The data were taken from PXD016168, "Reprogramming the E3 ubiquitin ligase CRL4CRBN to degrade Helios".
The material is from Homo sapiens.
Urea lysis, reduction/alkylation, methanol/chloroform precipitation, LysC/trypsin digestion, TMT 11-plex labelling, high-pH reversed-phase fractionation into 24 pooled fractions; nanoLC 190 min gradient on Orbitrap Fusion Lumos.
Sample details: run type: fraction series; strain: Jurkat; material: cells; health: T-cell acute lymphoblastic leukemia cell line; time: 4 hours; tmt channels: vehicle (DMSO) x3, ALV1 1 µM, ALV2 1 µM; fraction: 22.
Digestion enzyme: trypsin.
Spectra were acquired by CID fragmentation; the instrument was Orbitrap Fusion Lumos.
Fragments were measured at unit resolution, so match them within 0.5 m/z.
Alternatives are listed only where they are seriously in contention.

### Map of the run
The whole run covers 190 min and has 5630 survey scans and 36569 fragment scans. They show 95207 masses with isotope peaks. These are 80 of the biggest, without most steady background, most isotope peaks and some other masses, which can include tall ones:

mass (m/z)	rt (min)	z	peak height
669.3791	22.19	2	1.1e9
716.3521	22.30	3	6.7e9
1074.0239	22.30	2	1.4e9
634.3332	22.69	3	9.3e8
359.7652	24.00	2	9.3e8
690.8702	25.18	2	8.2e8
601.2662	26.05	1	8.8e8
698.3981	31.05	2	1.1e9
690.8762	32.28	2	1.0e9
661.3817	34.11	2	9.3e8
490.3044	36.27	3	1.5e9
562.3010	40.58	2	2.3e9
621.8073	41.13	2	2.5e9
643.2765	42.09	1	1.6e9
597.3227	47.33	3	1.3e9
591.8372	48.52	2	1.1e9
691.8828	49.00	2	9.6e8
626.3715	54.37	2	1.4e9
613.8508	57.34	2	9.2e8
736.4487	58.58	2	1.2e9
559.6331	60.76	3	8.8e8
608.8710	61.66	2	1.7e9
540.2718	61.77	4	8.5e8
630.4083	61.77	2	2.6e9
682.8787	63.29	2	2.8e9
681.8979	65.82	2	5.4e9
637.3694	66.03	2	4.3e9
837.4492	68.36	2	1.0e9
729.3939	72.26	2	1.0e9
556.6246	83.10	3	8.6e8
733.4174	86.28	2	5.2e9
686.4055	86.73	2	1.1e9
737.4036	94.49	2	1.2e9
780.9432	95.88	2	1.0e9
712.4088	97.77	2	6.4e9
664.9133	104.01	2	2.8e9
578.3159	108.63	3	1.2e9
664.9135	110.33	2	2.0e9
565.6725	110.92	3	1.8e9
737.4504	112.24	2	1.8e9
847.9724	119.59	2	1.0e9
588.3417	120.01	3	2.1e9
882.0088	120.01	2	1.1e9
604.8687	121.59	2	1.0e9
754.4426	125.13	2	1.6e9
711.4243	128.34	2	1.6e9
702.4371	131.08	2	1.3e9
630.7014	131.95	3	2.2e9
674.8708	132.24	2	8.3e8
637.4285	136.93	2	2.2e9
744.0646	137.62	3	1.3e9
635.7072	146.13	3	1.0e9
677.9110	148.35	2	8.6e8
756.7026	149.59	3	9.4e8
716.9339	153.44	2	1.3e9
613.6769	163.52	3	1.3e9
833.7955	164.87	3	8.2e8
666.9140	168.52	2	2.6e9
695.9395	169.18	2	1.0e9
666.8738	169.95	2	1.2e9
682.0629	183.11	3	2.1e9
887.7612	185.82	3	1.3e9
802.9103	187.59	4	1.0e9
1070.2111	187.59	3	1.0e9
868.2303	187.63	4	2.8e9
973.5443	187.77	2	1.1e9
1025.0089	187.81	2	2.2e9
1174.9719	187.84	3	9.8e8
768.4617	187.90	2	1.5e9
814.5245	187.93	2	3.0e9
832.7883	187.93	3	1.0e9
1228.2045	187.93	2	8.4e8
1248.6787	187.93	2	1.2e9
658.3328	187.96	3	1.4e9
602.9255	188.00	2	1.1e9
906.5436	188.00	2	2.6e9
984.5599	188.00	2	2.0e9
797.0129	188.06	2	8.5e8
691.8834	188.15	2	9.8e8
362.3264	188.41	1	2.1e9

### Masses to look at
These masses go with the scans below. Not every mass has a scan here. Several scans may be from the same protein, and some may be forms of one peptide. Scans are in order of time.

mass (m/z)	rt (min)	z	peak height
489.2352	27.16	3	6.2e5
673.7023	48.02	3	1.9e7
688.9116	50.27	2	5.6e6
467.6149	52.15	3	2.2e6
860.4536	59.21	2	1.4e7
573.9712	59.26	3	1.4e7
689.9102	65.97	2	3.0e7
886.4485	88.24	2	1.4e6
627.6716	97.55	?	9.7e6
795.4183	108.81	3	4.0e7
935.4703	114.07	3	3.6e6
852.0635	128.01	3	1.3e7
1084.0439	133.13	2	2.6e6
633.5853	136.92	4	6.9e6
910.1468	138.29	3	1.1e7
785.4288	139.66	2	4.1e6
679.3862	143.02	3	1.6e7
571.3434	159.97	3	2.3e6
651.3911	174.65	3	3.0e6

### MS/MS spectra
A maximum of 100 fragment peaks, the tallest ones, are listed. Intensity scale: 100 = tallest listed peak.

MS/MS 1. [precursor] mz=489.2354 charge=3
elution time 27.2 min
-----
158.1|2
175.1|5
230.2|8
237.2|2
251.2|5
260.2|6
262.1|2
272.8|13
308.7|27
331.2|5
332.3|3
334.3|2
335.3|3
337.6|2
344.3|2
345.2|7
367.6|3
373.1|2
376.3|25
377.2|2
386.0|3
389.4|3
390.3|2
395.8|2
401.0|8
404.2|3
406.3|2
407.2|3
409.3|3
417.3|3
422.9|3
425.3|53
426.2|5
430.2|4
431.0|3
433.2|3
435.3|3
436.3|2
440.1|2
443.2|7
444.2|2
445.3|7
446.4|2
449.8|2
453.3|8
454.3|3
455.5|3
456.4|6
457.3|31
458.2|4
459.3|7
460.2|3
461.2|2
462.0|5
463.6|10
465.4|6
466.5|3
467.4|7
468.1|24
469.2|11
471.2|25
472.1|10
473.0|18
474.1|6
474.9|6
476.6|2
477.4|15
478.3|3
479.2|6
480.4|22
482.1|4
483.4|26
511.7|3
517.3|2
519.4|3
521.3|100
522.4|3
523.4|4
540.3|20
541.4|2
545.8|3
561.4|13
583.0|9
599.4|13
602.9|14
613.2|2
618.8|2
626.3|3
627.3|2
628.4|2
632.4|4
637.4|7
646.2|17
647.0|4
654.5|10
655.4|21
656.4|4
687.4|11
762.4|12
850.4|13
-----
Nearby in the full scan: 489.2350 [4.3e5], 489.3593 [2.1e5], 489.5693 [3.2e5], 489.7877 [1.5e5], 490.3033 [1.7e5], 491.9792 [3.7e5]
Annotation: 175.1 (y1+), 308.7 (b3++), 345.2 (b1+), 425.3 (y3+), 426.2 (y3+ iso1), 463.6 (b5++), 521.3 (b6++), 540.3 (y4+), 541.4 (y4+ iso1), 561.4 (y8++), 599.4 (b3-NH3+), 602.9 (b7++), 646.2 (b8++), 687.4 (y5+), 850.4 (y6+)
Candidate peptides:
* (+229.16)-DRDYFDYSR [99%]

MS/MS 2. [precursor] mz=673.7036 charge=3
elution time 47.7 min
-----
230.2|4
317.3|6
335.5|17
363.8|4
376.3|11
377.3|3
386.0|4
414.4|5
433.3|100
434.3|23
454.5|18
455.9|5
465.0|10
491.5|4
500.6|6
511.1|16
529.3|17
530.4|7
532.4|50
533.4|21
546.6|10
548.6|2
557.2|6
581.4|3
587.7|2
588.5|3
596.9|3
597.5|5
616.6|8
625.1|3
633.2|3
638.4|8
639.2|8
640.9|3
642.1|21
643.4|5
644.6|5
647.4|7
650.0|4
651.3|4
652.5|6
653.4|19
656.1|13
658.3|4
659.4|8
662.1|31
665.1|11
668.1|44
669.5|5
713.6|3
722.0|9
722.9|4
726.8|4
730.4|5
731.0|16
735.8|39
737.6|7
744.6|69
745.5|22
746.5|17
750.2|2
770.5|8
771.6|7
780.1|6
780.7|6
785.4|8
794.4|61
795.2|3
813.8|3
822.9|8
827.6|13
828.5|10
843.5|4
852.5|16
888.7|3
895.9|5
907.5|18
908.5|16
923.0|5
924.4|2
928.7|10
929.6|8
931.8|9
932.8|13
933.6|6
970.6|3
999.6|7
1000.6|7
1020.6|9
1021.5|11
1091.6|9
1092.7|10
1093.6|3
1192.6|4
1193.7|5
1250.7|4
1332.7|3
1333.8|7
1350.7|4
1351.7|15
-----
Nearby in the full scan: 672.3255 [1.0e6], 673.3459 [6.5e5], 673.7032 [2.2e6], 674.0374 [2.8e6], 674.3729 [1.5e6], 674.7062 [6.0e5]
Annotation: 317.3 (b1+), 335.5 (y4++), 376.3 (y1+), 377.3 (y1+ iso1), 433.3 (y2+), 434.3 (y2+ iso1), 454.5 (b6++), 465.0 (y7++), 511.1 (b7++), 529.3 (b3+), 530.4 (b3+ iso1), 532.4 (y3+), 533.4 (y3+ iso1), 546.6 (b8++), 596.9 (b9++), 638.4 (y10++), 652.5 (y4-NH3+), 668.1 (precursor-H2O+++), 669.5 (y4+), 744.6 (b12++), 770.5 (y5+), 794.4 (b13++), 827.6 (y6+), 907.5 (b6+), 928.7 (y7+), 929.6 (y7+ iso1), 999.6 (y8+), 1020.6 (b7+), 1091.6 (b8+), 1192.6 (b9+), 1332.7 (b11-H2O+), 1350.7 (b11+)
Candidate peptides:
* (+229.16)-SPDSQYLATGTHVGK(+229.16) [99%]

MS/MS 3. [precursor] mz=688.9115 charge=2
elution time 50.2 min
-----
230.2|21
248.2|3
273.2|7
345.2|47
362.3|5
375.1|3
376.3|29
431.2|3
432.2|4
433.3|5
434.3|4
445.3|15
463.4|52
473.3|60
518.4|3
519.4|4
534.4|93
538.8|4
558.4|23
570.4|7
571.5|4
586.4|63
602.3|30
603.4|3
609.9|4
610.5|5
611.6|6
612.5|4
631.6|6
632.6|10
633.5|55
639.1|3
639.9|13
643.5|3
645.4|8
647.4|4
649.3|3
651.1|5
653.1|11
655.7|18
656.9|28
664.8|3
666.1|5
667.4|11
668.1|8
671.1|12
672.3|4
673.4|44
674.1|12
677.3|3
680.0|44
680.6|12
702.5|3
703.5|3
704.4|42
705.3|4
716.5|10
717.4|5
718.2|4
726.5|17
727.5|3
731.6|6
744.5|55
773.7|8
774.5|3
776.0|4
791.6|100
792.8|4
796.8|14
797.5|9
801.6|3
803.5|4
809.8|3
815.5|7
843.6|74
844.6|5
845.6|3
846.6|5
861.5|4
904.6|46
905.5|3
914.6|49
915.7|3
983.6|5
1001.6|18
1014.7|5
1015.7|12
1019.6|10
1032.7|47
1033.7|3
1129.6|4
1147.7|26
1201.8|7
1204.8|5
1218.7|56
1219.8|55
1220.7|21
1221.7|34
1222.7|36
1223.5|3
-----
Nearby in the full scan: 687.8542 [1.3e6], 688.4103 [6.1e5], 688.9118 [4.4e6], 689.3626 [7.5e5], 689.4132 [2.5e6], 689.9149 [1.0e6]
Annotation: 345.2 (b1+), 376.3 (y1+), 445.3 (a2+), 463.4 (y2+), 473.3 (b2+), 534.4 (y3+), 558.4 (a3+), 586.4 (b3+), 633.5 (y4+), 645.4 (a4+), 673.4 (b4+), 680.0 (precursor-H2O++), 704.4 (y5+), 705.3 (y5+ iso1), 726.5 (b5-H2O+), 744.5 (b5+), 791.6 (y6+), 815.5 (a6+), 843.6 (b6+), 844.6 (b6+ iso1), 904.6 (y7+), 905.5 (y7+ iso1), 914.6 (b7+), 915.7 (b7+ iso1), 983.6 (b8-H2O+), 1001.6 (b8+), 1014.7 (y8-H2O+), 1015.7 (y8-NH3+), 1032.7 (y8+), 1033.7 (y8+ iso1)
Candidate peptides:
* (+229.16)-DQLSAVASK(+229.16) [99%]

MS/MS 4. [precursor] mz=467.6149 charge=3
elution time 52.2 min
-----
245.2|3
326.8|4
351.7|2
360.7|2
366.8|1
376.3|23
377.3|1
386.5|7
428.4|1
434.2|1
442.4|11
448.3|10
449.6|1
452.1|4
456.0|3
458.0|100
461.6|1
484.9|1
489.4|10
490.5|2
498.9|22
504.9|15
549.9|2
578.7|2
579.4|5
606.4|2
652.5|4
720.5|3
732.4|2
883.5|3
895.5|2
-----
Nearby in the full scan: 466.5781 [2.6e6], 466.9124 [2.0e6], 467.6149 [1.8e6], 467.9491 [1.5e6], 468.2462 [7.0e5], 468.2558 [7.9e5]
Annotation: 376.3 (y1+), 377.3 (y1+ iso1), 448.3 (y5++), 895.5 (y5+)
Candidate peptides:
* (+229.16)-YIFRSEK(+229.16) [45%]

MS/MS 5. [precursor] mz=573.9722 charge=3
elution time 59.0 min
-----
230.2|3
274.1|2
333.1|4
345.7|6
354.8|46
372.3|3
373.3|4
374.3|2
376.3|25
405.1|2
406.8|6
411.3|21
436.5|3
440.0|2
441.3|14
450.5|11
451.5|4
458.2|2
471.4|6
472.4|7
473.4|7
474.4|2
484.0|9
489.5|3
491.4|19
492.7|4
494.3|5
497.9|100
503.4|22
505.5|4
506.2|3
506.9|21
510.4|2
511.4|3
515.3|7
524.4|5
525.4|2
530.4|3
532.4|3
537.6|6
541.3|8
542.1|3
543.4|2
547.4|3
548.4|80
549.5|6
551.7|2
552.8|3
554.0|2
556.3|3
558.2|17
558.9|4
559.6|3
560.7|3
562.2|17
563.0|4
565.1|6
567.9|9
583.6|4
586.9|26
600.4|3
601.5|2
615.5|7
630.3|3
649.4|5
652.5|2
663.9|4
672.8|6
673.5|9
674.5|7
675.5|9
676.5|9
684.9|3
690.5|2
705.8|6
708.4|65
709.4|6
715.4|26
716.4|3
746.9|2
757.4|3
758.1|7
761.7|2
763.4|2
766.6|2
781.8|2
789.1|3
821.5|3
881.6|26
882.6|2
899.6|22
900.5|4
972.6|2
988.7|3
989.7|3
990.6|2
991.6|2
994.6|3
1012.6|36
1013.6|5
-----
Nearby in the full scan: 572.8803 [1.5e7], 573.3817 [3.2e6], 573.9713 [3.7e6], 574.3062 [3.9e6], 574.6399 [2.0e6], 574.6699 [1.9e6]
Annotation: 354.8 (y4++), 376.3 (y1+), 411.3 (y5++), 441.3 (b6-H2O++), 450.5 (b6++), 471.4 (b2+), 491.4 (y2+), 497.9 (b7-H2O++), 503.4 (y7++), 506.9 (b7++), 530.4 (y3-H2O+), 548.4 (y3+), 549.5 (y3+ iso1), 586.9 (b8++), 600.4 (b3+), 708.4 (y4+), 709.4 (y4+ iso1), 715.4 (b4+), 716.4 (b4+ iso1), 821.5 (y5+), 881.6 (b6-H2O+), 882.6 (b6-H2O+ iso1), 899.6 (b6+), 900.5 (b6+ iso1), 1012.6 (b7+), 1013.6 (b7+ iso1)
Candidate peptides:
* (+229.16)-IQEDPSLC(+57.02)GDK(+229.16) [99%]

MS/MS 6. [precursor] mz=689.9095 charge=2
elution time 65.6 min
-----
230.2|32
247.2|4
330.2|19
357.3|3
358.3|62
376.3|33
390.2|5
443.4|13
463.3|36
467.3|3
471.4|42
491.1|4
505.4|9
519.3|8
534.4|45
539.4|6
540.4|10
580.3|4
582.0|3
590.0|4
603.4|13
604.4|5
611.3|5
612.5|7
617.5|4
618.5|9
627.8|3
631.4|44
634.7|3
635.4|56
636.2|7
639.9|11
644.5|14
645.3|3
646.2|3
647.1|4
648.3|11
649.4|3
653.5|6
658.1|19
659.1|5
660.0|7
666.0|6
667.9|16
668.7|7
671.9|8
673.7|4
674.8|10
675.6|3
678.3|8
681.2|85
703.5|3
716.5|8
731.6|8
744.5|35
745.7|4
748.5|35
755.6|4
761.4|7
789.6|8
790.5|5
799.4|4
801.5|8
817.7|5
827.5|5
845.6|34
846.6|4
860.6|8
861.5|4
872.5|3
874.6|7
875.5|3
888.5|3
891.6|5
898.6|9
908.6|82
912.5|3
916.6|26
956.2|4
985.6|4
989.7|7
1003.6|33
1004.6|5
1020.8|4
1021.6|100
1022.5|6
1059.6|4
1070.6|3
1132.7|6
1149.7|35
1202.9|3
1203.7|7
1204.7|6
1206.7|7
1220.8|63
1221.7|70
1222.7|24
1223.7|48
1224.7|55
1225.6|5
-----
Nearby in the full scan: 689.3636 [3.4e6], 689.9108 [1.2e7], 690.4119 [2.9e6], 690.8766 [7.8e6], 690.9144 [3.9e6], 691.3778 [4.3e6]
Annotation: 330.2 (a1+), 358.3 (b1+), 376.3 (y1+), 443.4 (a2+), 463.3 (y2+), 471.4 (b2+), 534.4 (y3+), 603.4 (a3+), 617.5 (y4-H2O+), 618.5 (y4-NH3+), 631.4 (b3+), 635.4 (y4+), 636.2 (y4+ iso1), 681.2 (precursor-H2O++), 716.5 (a4+), 744.5 (b4+), 745.7 (b4+ iso1), 748.5 (y5+), 827.5 (b5-H2O+), 845.6 (b5+), 846.6 (b5+ iso1), 888.5 (a6+), 898.6 (b6-H2O+), 908.6 (y6+), 916.6 (b6+), 985.6 (b7-H2O+), 1003.6 (b7+), 1021.6 (y7+), 1022.5 (y7+ iso1)
Candidate peptides:
* (+229.16)-QLC(+57.02)LTASK(+229.16) [99%]

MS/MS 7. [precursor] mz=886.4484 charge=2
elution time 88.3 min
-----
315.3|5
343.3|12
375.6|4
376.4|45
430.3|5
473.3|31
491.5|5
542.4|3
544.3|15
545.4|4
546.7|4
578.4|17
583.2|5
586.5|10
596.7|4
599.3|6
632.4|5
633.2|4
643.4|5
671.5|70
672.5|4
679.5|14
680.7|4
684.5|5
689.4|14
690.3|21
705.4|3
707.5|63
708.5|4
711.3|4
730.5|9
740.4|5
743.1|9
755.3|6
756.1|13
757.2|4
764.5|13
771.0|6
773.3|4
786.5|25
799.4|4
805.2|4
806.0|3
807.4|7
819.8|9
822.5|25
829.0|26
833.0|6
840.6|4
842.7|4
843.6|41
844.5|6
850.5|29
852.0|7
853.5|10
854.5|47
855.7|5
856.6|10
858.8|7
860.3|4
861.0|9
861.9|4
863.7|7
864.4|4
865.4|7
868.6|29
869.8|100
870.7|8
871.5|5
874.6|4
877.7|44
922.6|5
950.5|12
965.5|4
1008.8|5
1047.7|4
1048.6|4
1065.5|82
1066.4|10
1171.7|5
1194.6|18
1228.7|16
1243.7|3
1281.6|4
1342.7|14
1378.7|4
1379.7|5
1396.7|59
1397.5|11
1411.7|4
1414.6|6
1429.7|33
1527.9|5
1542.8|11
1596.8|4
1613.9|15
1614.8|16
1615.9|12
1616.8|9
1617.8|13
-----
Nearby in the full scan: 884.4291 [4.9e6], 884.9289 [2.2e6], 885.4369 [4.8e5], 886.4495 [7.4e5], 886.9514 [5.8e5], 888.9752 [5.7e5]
Annotation: 315.3 (a1+), 343.3 (b1+), 376.4 (y1+), 430.3 (b2+), 473.3 (y2-H2O+), 491.5 (y2+), 544.3 (b3+), 545.4 (b3+ iso1), 578.4 (y3+), 679.5 (a4+), 689.4 (b4-H2O+ or y4-H2O+), 690.3 (b4-NH3+ or y4-NH3+), 707.5 (y4+ or b4+), 764.5 (b5+), 822.5 (y5+), 877.7 (precursor-H2O++), 922.6 (a6+), 950.5 (b6+), 1065.5 (y7+), 1066.4 (y7+ iso1), 1194.6 (b8+), 1228.7 (y8+), 1281.6 (b9+), 1342.7 (y9+), 1378.7 (b10-H2O+), 1379.7 (b10-NH3+), 1396.7 (b10+), 1397.5 (b10+ iso1), 1411.7 (y10-H2O+), 1429.7 (y10+)
Candidate peptides:
* (+229.16)-ISNYGWDQ(+0.98)SDK(+229.16) [95%]

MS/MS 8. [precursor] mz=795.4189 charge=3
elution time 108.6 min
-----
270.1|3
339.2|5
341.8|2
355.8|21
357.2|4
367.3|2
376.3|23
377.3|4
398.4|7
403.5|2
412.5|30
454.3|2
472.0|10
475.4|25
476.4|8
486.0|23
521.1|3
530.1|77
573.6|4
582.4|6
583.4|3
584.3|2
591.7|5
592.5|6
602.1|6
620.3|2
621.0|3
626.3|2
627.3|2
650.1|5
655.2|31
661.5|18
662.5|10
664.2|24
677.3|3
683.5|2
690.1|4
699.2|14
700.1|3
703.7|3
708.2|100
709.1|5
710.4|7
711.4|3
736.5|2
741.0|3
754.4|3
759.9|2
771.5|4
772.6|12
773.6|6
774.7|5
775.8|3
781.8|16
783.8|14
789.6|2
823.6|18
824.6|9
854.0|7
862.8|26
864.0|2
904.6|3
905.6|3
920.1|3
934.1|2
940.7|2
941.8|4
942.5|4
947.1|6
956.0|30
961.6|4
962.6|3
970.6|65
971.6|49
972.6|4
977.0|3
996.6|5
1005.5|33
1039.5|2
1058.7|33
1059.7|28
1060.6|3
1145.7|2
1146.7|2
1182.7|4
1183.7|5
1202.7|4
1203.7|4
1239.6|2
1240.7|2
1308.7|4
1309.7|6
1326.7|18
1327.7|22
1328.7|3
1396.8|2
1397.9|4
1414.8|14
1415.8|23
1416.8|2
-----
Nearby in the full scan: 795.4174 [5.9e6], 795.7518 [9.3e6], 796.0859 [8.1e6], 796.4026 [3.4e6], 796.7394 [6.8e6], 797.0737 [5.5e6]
Annotation: 355.8 (b4++), 367.3 (b1+), 376.3 (y1+), 377.3 (y1+ iso1), 412.5 (b5++), 454.3 (b2+), 475.4 (y2+), 476.4 (y2+ iso1), 486.0 (b6++), 530.1 (y7++), 582.4 (b3+), 583.4 (b3+ iso1), 655.2 (b10-H2O++), 661.5 (y3+), 662.5 (y3+ iso1), 664.2 (b10++), 708.2 (y11++), 710.4 (b4+), 711.4 (b4+ iso1), 741.0 (b12++), 771.5 (y4-H2O+), 772.6 (y4-NH3+ or y12-H2O++), 781.8 (y12++), 823.6 (b5+), 824.6 (b5+ iso1), 862.8 (b14++), 904.6 (y5+), 961.6 (y6+), 962.6 (y6+ iso1), 970.6 (b6+), 971.6 (b6+ iso1), 1058.7 (y7+), 1059.7 (y7+ iso1), 1145.7 (y8+), 1182.7 (b8+), 1202.7 (y9+), 1239.6 (b9+), 1240.7 (b9+ iso1), 1308.7 (b10-H2O+), 1326.7 (b10+), 1396.8 (y11-H2O+), 1414.8 (y11+)
Candidate peptides:
* (+229.16)-HSQQLFPDGSPGDQWVK(+229.16) [99%]

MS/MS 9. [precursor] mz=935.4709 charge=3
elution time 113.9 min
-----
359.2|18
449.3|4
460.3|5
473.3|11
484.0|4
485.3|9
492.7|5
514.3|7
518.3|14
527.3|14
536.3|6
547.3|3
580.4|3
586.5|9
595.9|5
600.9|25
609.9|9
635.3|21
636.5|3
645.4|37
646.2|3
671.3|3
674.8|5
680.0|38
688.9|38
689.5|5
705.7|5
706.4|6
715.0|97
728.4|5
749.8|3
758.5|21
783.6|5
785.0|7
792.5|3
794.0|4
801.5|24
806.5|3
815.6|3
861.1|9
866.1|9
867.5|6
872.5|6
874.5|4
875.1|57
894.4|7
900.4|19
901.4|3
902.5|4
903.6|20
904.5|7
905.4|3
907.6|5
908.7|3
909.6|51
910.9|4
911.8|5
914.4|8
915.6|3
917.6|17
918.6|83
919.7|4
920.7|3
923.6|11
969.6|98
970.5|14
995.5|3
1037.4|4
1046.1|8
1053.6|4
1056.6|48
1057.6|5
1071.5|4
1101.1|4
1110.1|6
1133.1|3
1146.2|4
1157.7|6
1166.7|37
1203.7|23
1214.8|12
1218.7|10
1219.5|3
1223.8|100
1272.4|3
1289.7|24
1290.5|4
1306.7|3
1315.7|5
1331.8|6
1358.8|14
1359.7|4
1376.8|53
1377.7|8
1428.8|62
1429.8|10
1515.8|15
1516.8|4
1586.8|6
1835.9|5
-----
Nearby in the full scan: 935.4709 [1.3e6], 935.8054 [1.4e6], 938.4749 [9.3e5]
Annotation: 359.2 (y3+), 449.3 (b6++), 473.3 (y4+), 485.3 (y9++), 514.3 (b2+), 527.3 (b8-H2O++), 536.3 (b8++), 586.5 (y5+), 600.9 (b9-H2O++), 609.9 (b9++), 645.4 (b10++), 688.9 (b11++), 715.0 (y13++), 758.5 (y14++), 783.6 (b5+), 785.0 (y15-H2O++), 794.0 (y15++), 801.5 (b13++), 815.6 (y7+), 866.1 (b14-H2O++), 867.5 (y16++), 872.5 (y8+), 875.1 (b14++), 909.6 (b15-H2O++), 910.9 (y17++), 918.6 (b15++), 969.6 (y9+), 970.5 (y9+ iso1), 995.5 (b17++), 1046.1 (b18++), 1053.6 (b8-H2O+), 1056.6 (y10+), 1057.6 (y10+ iso1), 1071.5 (b8+), 1101.1 (b19-H2O++), 1110.1 (b19++), 1146.2 (y22++), 1166.7 (b20++), 1203.7 (y11+), 1214.8 (b21-H2O++), 1218.7 (b9+), 1219.5 (b9+ iso1), 1223.8 (b21++), 1272.4 (b22++), 1289.7 (b10+), 1290.5 (b10+ iso1), 1306.7 (b23-H2O++), 1315.7 (b23++), 1331.8 (y12+), 1358.8 (b11-H2O+), 1376.8 (b11+), 1377.7 (b11+ iso1), 1428.8 (y13+), 1429.8 (y13+ iso1), 1515.8 (y14+), 1516.8 (y14+ iso1), 1586.8 (y15+), 1835.9 (b15+)
Candidate peptides:
* (+229.16)-HFPTANSSFASPQFSPGTQLNPSR [99%]

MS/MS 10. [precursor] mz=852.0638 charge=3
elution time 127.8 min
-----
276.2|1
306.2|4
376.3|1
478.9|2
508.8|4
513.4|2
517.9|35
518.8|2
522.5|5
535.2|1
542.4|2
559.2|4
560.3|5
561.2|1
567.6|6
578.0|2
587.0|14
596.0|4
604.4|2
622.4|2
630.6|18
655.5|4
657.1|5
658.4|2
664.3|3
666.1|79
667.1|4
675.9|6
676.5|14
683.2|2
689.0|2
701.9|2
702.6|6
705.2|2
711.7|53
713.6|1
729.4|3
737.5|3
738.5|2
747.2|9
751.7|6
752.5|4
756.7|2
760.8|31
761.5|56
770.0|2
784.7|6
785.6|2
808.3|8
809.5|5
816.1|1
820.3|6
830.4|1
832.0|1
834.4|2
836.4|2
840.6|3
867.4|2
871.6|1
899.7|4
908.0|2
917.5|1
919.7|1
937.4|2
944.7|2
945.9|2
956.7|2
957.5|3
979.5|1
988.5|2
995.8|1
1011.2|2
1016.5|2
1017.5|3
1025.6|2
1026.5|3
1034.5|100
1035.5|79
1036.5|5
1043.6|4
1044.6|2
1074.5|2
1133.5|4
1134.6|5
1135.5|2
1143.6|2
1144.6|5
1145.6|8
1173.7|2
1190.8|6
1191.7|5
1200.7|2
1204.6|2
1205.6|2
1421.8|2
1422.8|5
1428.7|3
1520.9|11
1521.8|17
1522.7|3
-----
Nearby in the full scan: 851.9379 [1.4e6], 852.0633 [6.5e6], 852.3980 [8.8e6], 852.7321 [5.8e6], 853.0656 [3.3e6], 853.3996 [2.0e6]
Annotation: 306.2 (y2+), 517.9 (y9++), 542.4 (b3+), 567.6 (y10++), 587.0 (b9-H2O++), 655.5 (b4+), 664.3 (y5+), 711.7 (b11++), 760.8 (b12++), 784.7 (b5+), 785.6 (b5+ iso1), 808.3 (y7+), 899.7 (b6+), 1016.5 (y9-H2O+), 1025.6 (b8-H2O+), 1034.5 (y9+), 1035.5 (y9+ iso1), 1043.6 (b8+), 1044.6 (b8+ iso1), 1133.5 (y10+), 1421.8 (b11+), 1520.9 (b12+)
Candidate peptides:
* (+229.16)-ALQLEDGSFC(+57.02)AVPEGSENDMR [99%]

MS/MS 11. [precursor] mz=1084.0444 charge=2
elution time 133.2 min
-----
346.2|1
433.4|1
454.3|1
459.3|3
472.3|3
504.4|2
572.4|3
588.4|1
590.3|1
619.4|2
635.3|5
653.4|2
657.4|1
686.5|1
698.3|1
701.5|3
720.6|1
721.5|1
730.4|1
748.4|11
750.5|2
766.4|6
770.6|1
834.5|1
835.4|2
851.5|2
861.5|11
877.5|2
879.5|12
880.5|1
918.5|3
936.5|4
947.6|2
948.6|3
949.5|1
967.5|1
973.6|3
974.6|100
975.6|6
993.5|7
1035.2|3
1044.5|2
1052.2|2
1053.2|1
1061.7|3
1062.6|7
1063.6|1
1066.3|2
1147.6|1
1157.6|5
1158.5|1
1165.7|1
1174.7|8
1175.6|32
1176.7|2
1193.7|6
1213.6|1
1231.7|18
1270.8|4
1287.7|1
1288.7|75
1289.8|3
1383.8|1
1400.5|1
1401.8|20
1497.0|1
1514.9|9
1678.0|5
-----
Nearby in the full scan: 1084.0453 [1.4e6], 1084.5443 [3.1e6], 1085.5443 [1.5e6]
Annotation: 433.4 (y2+), 472.3 (b4-H2O+), 504.4 (y3+), 619.4 (y4+), 635.3 (b5-H2O+), 701.5 (y12++), 748.4 (b6-H2O+ or y5+), 766.4 (b6+), 851.5 (a7+), 861.5 (b7-H2O+), 877.5 (y6+), 879.5 (b7+), 880.5 (b7+ iso1), 918.5 (b8-H2O+), 936.5 (b8+), 974.6 (y7+), 993.5 (b9+), 1062.6 (b10-H2O+), 1063.6 (b10-H2O+ iso1), 1157.6 (y9-NH3+), 1158.5 (y9-NH3+ iso1), 1174.7 (y9+), 1175.6 (b11-H2O+), 1176.7 (b11-H2O+ iso1), 1193.7 (b11+), 1231.7 (y10+), 1270.8 (y11-H2O+), 1288.7 (y11+), 1289.8 (y11+ iso1), 1401.8 (y12+), 1514.9 (y13+), 1678.0 (y14+)
Candidate peptides:
* EC(+57.02)SIYLIGGSIPEEDAGK(+229.16) [99%]

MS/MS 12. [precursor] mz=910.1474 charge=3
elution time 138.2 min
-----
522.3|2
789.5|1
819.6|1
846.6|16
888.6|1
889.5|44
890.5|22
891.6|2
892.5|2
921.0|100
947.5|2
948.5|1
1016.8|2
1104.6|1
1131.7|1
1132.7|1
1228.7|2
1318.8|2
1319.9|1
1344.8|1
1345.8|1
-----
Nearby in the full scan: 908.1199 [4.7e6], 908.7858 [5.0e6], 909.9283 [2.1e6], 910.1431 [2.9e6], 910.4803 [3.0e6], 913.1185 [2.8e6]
Annotation: 522.3 (y4+), 789.5 (y7+), 846.6 (y8+), 889.5 (b5+), 890.5 (b5+ iso1), 1131.7 (y11+), 1132.7 (y11+ iso1), 1344.8 (y13+)
Candidate peptides:
* (+229.16)-TQWEDPRLENVAITGPAVPYSR [90%]

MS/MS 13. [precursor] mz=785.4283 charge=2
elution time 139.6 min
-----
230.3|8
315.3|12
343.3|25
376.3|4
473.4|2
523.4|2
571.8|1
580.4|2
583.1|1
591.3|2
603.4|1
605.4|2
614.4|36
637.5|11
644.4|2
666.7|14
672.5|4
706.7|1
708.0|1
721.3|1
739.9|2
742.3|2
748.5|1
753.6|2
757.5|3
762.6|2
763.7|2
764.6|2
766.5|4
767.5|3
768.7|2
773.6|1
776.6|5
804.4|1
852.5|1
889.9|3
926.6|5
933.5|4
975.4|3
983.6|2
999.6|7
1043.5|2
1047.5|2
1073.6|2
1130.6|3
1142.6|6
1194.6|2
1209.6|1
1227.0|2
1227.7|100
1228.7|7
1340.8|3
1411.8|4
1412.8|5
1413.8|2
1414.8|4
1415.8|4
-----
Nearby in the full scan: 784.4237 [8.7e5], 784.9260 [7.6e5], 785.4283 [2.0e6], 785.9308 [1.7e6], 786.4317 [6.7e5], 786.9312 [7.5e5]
Annotation: 315.3 (a1+), 343.3 (b1+), 376.3 (y1+), 523.4 (y2+), 580.4 (y3+), 614.4 (y9++), 637.5 (y4+), 644.4 (b4+), 748.5 (y5-H2O+), 766.5 (y5+), 776.6 (precursor-H2O++), 926.6 (y6+), 933.5 (b6+), 1047.5 (b8+), 1130.6 (y8+), 1194.6 (b9+), 1227.7 (y9+), 1228.7 (y9+ iso1)
Candidate peptides:
* (+229.16)-IPGFC(+57.02)EGGFK(+229.16) [99%]

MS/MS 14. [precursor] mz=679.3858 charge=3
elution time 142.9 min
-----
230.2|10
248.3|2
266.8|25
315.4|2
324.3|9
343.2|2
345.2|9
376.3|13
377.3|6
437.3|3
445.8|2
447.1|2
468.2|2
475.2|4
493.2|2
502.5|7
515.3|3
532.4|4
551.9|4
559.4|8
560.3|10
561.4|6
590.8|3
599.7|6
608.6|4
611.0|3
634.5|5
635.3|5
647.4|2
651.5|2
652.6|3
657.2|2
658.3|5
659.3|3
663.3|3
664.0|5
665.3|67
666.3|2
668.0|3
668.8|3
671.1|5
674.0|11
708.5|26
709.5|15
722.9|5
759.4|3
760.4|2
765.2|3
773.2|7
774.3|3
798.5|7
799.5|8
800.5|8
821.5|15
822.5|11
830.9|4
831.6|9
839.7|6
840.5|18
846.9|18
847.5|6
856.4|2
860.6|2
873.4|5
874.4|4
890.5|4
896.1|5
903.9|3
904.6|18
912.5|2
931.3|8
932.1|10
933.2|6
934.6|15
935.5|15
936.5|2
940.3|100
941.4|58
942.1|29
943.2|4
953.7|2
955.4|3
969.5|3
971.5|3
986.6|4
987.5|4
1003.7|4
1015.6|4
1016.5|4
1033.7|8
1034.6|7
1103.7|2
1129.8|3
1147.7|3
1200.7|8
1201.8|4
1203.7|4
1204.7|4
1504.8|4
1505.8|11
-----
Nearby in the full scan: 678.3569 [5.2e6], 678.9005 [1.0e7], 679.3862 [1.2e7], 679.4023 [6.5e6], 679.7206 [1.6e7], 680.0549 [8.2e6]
Annotation: 266.8 (y2++), 324.3 (y3++), 345.2 (b1+), 376.3 (y1+), 445.8 (y5++), 502.5 (y6++), 532.4 (y2+), 551.9 (y7++), 647.4 (y3+), 665.3 (y9++), 708.5 (b4+), 709.5 (b4+ iso1), 773.2 (y11++), 821.5 (b5+), 846.9 (y12++), 890.5 (y5+), 934.6 (b6+), 1003.7 (y6+), 1015.6 (b7-H2O+), 1033.7 (b7+), 1504.8 (b11+)
Candidate peptides:
* (+229.16)-DFTDLIVINEDRK(+229.16) [99%]

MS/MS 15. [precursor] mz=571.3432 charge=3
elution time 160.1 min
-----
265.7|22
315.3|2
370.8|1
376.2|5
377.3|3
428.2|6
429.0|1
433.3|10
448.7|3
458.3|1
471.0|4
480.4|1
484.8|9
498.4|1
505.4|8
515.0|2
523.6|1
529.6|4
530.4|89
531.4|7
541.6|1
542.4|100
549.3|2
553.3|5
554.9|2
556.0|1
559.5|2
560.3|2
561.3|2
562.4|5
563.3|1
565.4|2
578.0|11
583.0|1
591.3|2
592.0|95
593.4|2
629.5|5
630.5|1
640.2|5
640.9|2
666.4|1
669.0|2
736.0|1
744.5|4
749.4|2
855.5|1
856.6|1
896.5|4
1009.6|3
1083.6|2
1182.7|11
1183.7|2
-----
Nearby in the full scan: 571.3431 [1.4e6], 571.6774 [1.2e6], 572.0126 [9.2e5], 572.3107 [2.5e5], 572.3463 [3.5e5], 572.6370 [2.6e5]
Annotation: 265.7 (y3++), 376.2 (y1+), 428.2 (b5++), 433.3 (y2+), 484.8 (b6++), 530.4 (y3+), 531.4 (y3+ iso1), 542.4 (b7++), 592.0 (b8++), 593.4 (b3+), 629.5 (y4+), 630.5 (y4+ iso1), 669.0 (b10++), 744.5 (y5+), 855.5 (b5+), 1083.6 (b7+), 1182.7 (b8+), 1183.7 (b8+ iso1)
Candidate peptides:
* (+229.16)-IHLFDIDVPGK(+229.16) [99%]

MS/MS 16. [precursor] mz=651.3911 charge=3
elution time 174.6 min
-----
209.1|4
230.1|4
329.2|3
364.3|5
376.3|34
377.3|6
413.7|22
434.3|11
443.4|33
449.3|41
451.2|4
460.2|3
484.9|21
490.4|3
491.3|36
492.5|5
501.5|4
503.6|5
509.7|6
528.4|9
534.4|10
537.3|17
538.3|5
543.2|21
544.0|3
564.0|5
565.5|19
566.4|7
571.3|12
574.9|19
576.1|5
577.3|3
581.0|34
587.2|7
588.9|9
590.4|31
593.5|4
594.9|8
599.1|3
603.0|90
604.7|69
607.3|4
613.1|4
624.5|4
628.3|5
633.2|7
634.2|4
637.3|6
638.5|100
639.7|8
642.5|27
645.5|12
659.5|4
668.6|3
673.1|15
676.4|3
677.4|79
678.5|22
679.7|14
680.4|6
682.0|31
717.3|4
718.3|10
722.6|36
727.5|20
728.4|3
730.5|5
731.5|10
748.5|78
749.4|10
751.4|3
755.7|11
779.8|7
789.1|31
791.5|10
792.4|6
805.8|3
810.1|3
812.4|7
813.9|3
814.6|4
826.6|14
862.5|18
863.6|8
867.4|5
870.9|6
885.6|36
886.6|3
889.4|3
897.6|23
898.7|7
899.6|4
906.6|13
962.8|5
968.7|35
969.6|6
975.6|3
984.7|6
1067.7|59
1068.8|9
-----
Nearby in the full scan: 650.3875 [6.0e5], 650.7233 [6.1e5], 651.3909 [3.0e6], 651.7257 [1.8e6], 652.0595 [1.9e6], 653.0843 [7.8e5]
Annotation: 376.3 (y1+), 377.3 (y1+ iso1), 443.4 (y6++), 449.3 (b7++), 484.9 (b8++), 491.3 (y2+), 492.5 (y2+ iso1), 528.4 (y8++), 534.4 (b9++), 564.0 (y9++), 571.3 (b3+), 590.4 (y3+), 603.0 (b10++), 638.5 (b11++), 645.5 (precursor-H2O+++), 659.5 (y4-H2O+), 673.1 (b12-H2O++), 677.4 (y4+), 678.5 (y4+ iso1), 682.0 (b12++), 722.6 (b13-H2O++), 727.5 (b5+), 728.4 (b5+ iso1), 730.5 (y5-H2O+), 731.5 (b13++), 748.5 (y5+), 749.4 (y5+ iso1), 789.1 (b14++), 826.6 (b6+), 885.6 (y6+), 886.6 (y6+ iso1), 897.6 (b7+), 898.7 (b7+ iso1), 968.7 (b8+), 969.6 (b8+ iso1), 984.7 (y7+), 1067.7 (b9+), 1068.8 (b9+ iso1)
Candidate peptides:
* (+229.16)-VLEGVVAAVHASVDK(+229.16) [99%]

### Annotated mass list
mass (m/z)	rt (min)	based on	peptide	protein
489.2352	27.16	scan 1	(+229.16)-DRDYFDYSR	CWC22
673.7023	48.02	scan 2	(+229.16)-SPDSQYLATGTHVGK(+229.16)	SKIC8
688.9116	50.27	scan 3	(+229.16)-DQLSAVASK(+229.16)	COMMD9
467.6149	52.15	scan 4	(+229.16)-YIFRSEK(+229.16) (only a guess)	RPF1, if the peptide is right
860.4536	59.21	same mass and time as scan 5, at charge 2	(+229.16)-IQEDPSLC(+57.02)GDK(+229.16)	COMMD9
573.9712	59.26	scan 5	(+229.16)-IQEDPSLC(+57.02)GDK(+229.16)	COMMD9
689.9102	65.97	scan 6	(+229.16)-QLC(+57.02)LTASK(+229.16)	CWC22
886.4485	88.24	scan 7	(+229.16)-ISNYGWDQ(+0.98)SDK(+229.16)	CACYBP
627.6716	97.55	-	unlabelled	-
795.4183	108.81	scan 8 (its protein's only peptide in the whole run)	(+229.16)-HSQQLFPDGSPGDQWVK(+229.16)	DCP2 (rests on one peptide)
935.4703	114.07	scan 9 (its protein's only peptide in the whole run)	(+229.16)-HFPTANSSFASPQFSPGTQLNPSR	USP6NL (rests on one peptide)
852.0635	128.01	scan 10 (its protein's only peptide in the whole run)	(+229.16)-ALQLEDGSFC(+57.02)AVPEGSENDMR	PGGT1B (rests on one peptide)
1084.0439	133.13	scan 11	EC(+57.02)SIYLIGGSIPEEDAGK(+229.16)	NIT2
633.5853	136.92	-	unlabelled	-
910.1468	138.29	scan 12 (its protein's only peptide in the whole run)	(+229.16)-TQWEDPRLENVAITGPAVPYSR	NEDD4 (rests on one peptide)
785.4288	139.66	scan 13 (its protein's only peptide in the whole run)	(+229.16)-IPGFC(+57.02)EGGFK(+229.16)	SERINC3 (rests on one peptide)
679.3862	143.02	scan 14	(+229.16)-DFTDLIVINEDRK(+229.16)	RPF1
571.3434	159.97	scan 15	(+229.16)-IHLFDIDVPGK(+229.16)	NIT2
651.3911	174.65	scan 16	(+229.16)-VLEGVVAAVHASVDK(+229.16)	NBAS

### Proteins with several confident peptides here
- Scans 1 and 6: 2 peptides of Pre-mRNA-splicing factor CWC22 homolog (CWC22, Q9HCG8). These scans cover residues 42-50 and 251-258 of its 908 residues.
- Scans 3 and 5: 2 peptides of COMM domain-containing protein 9 (COMMD9, Q9P000). These scans cover residues 153-163 and 190-198 of its 198 residues.
- Scans 11 and 15: 2 peptides of Omega-amidase NIT2 (NIT2, Q9NQR4). These scans cover residues 75-92 and 113-123 of its 276 residues.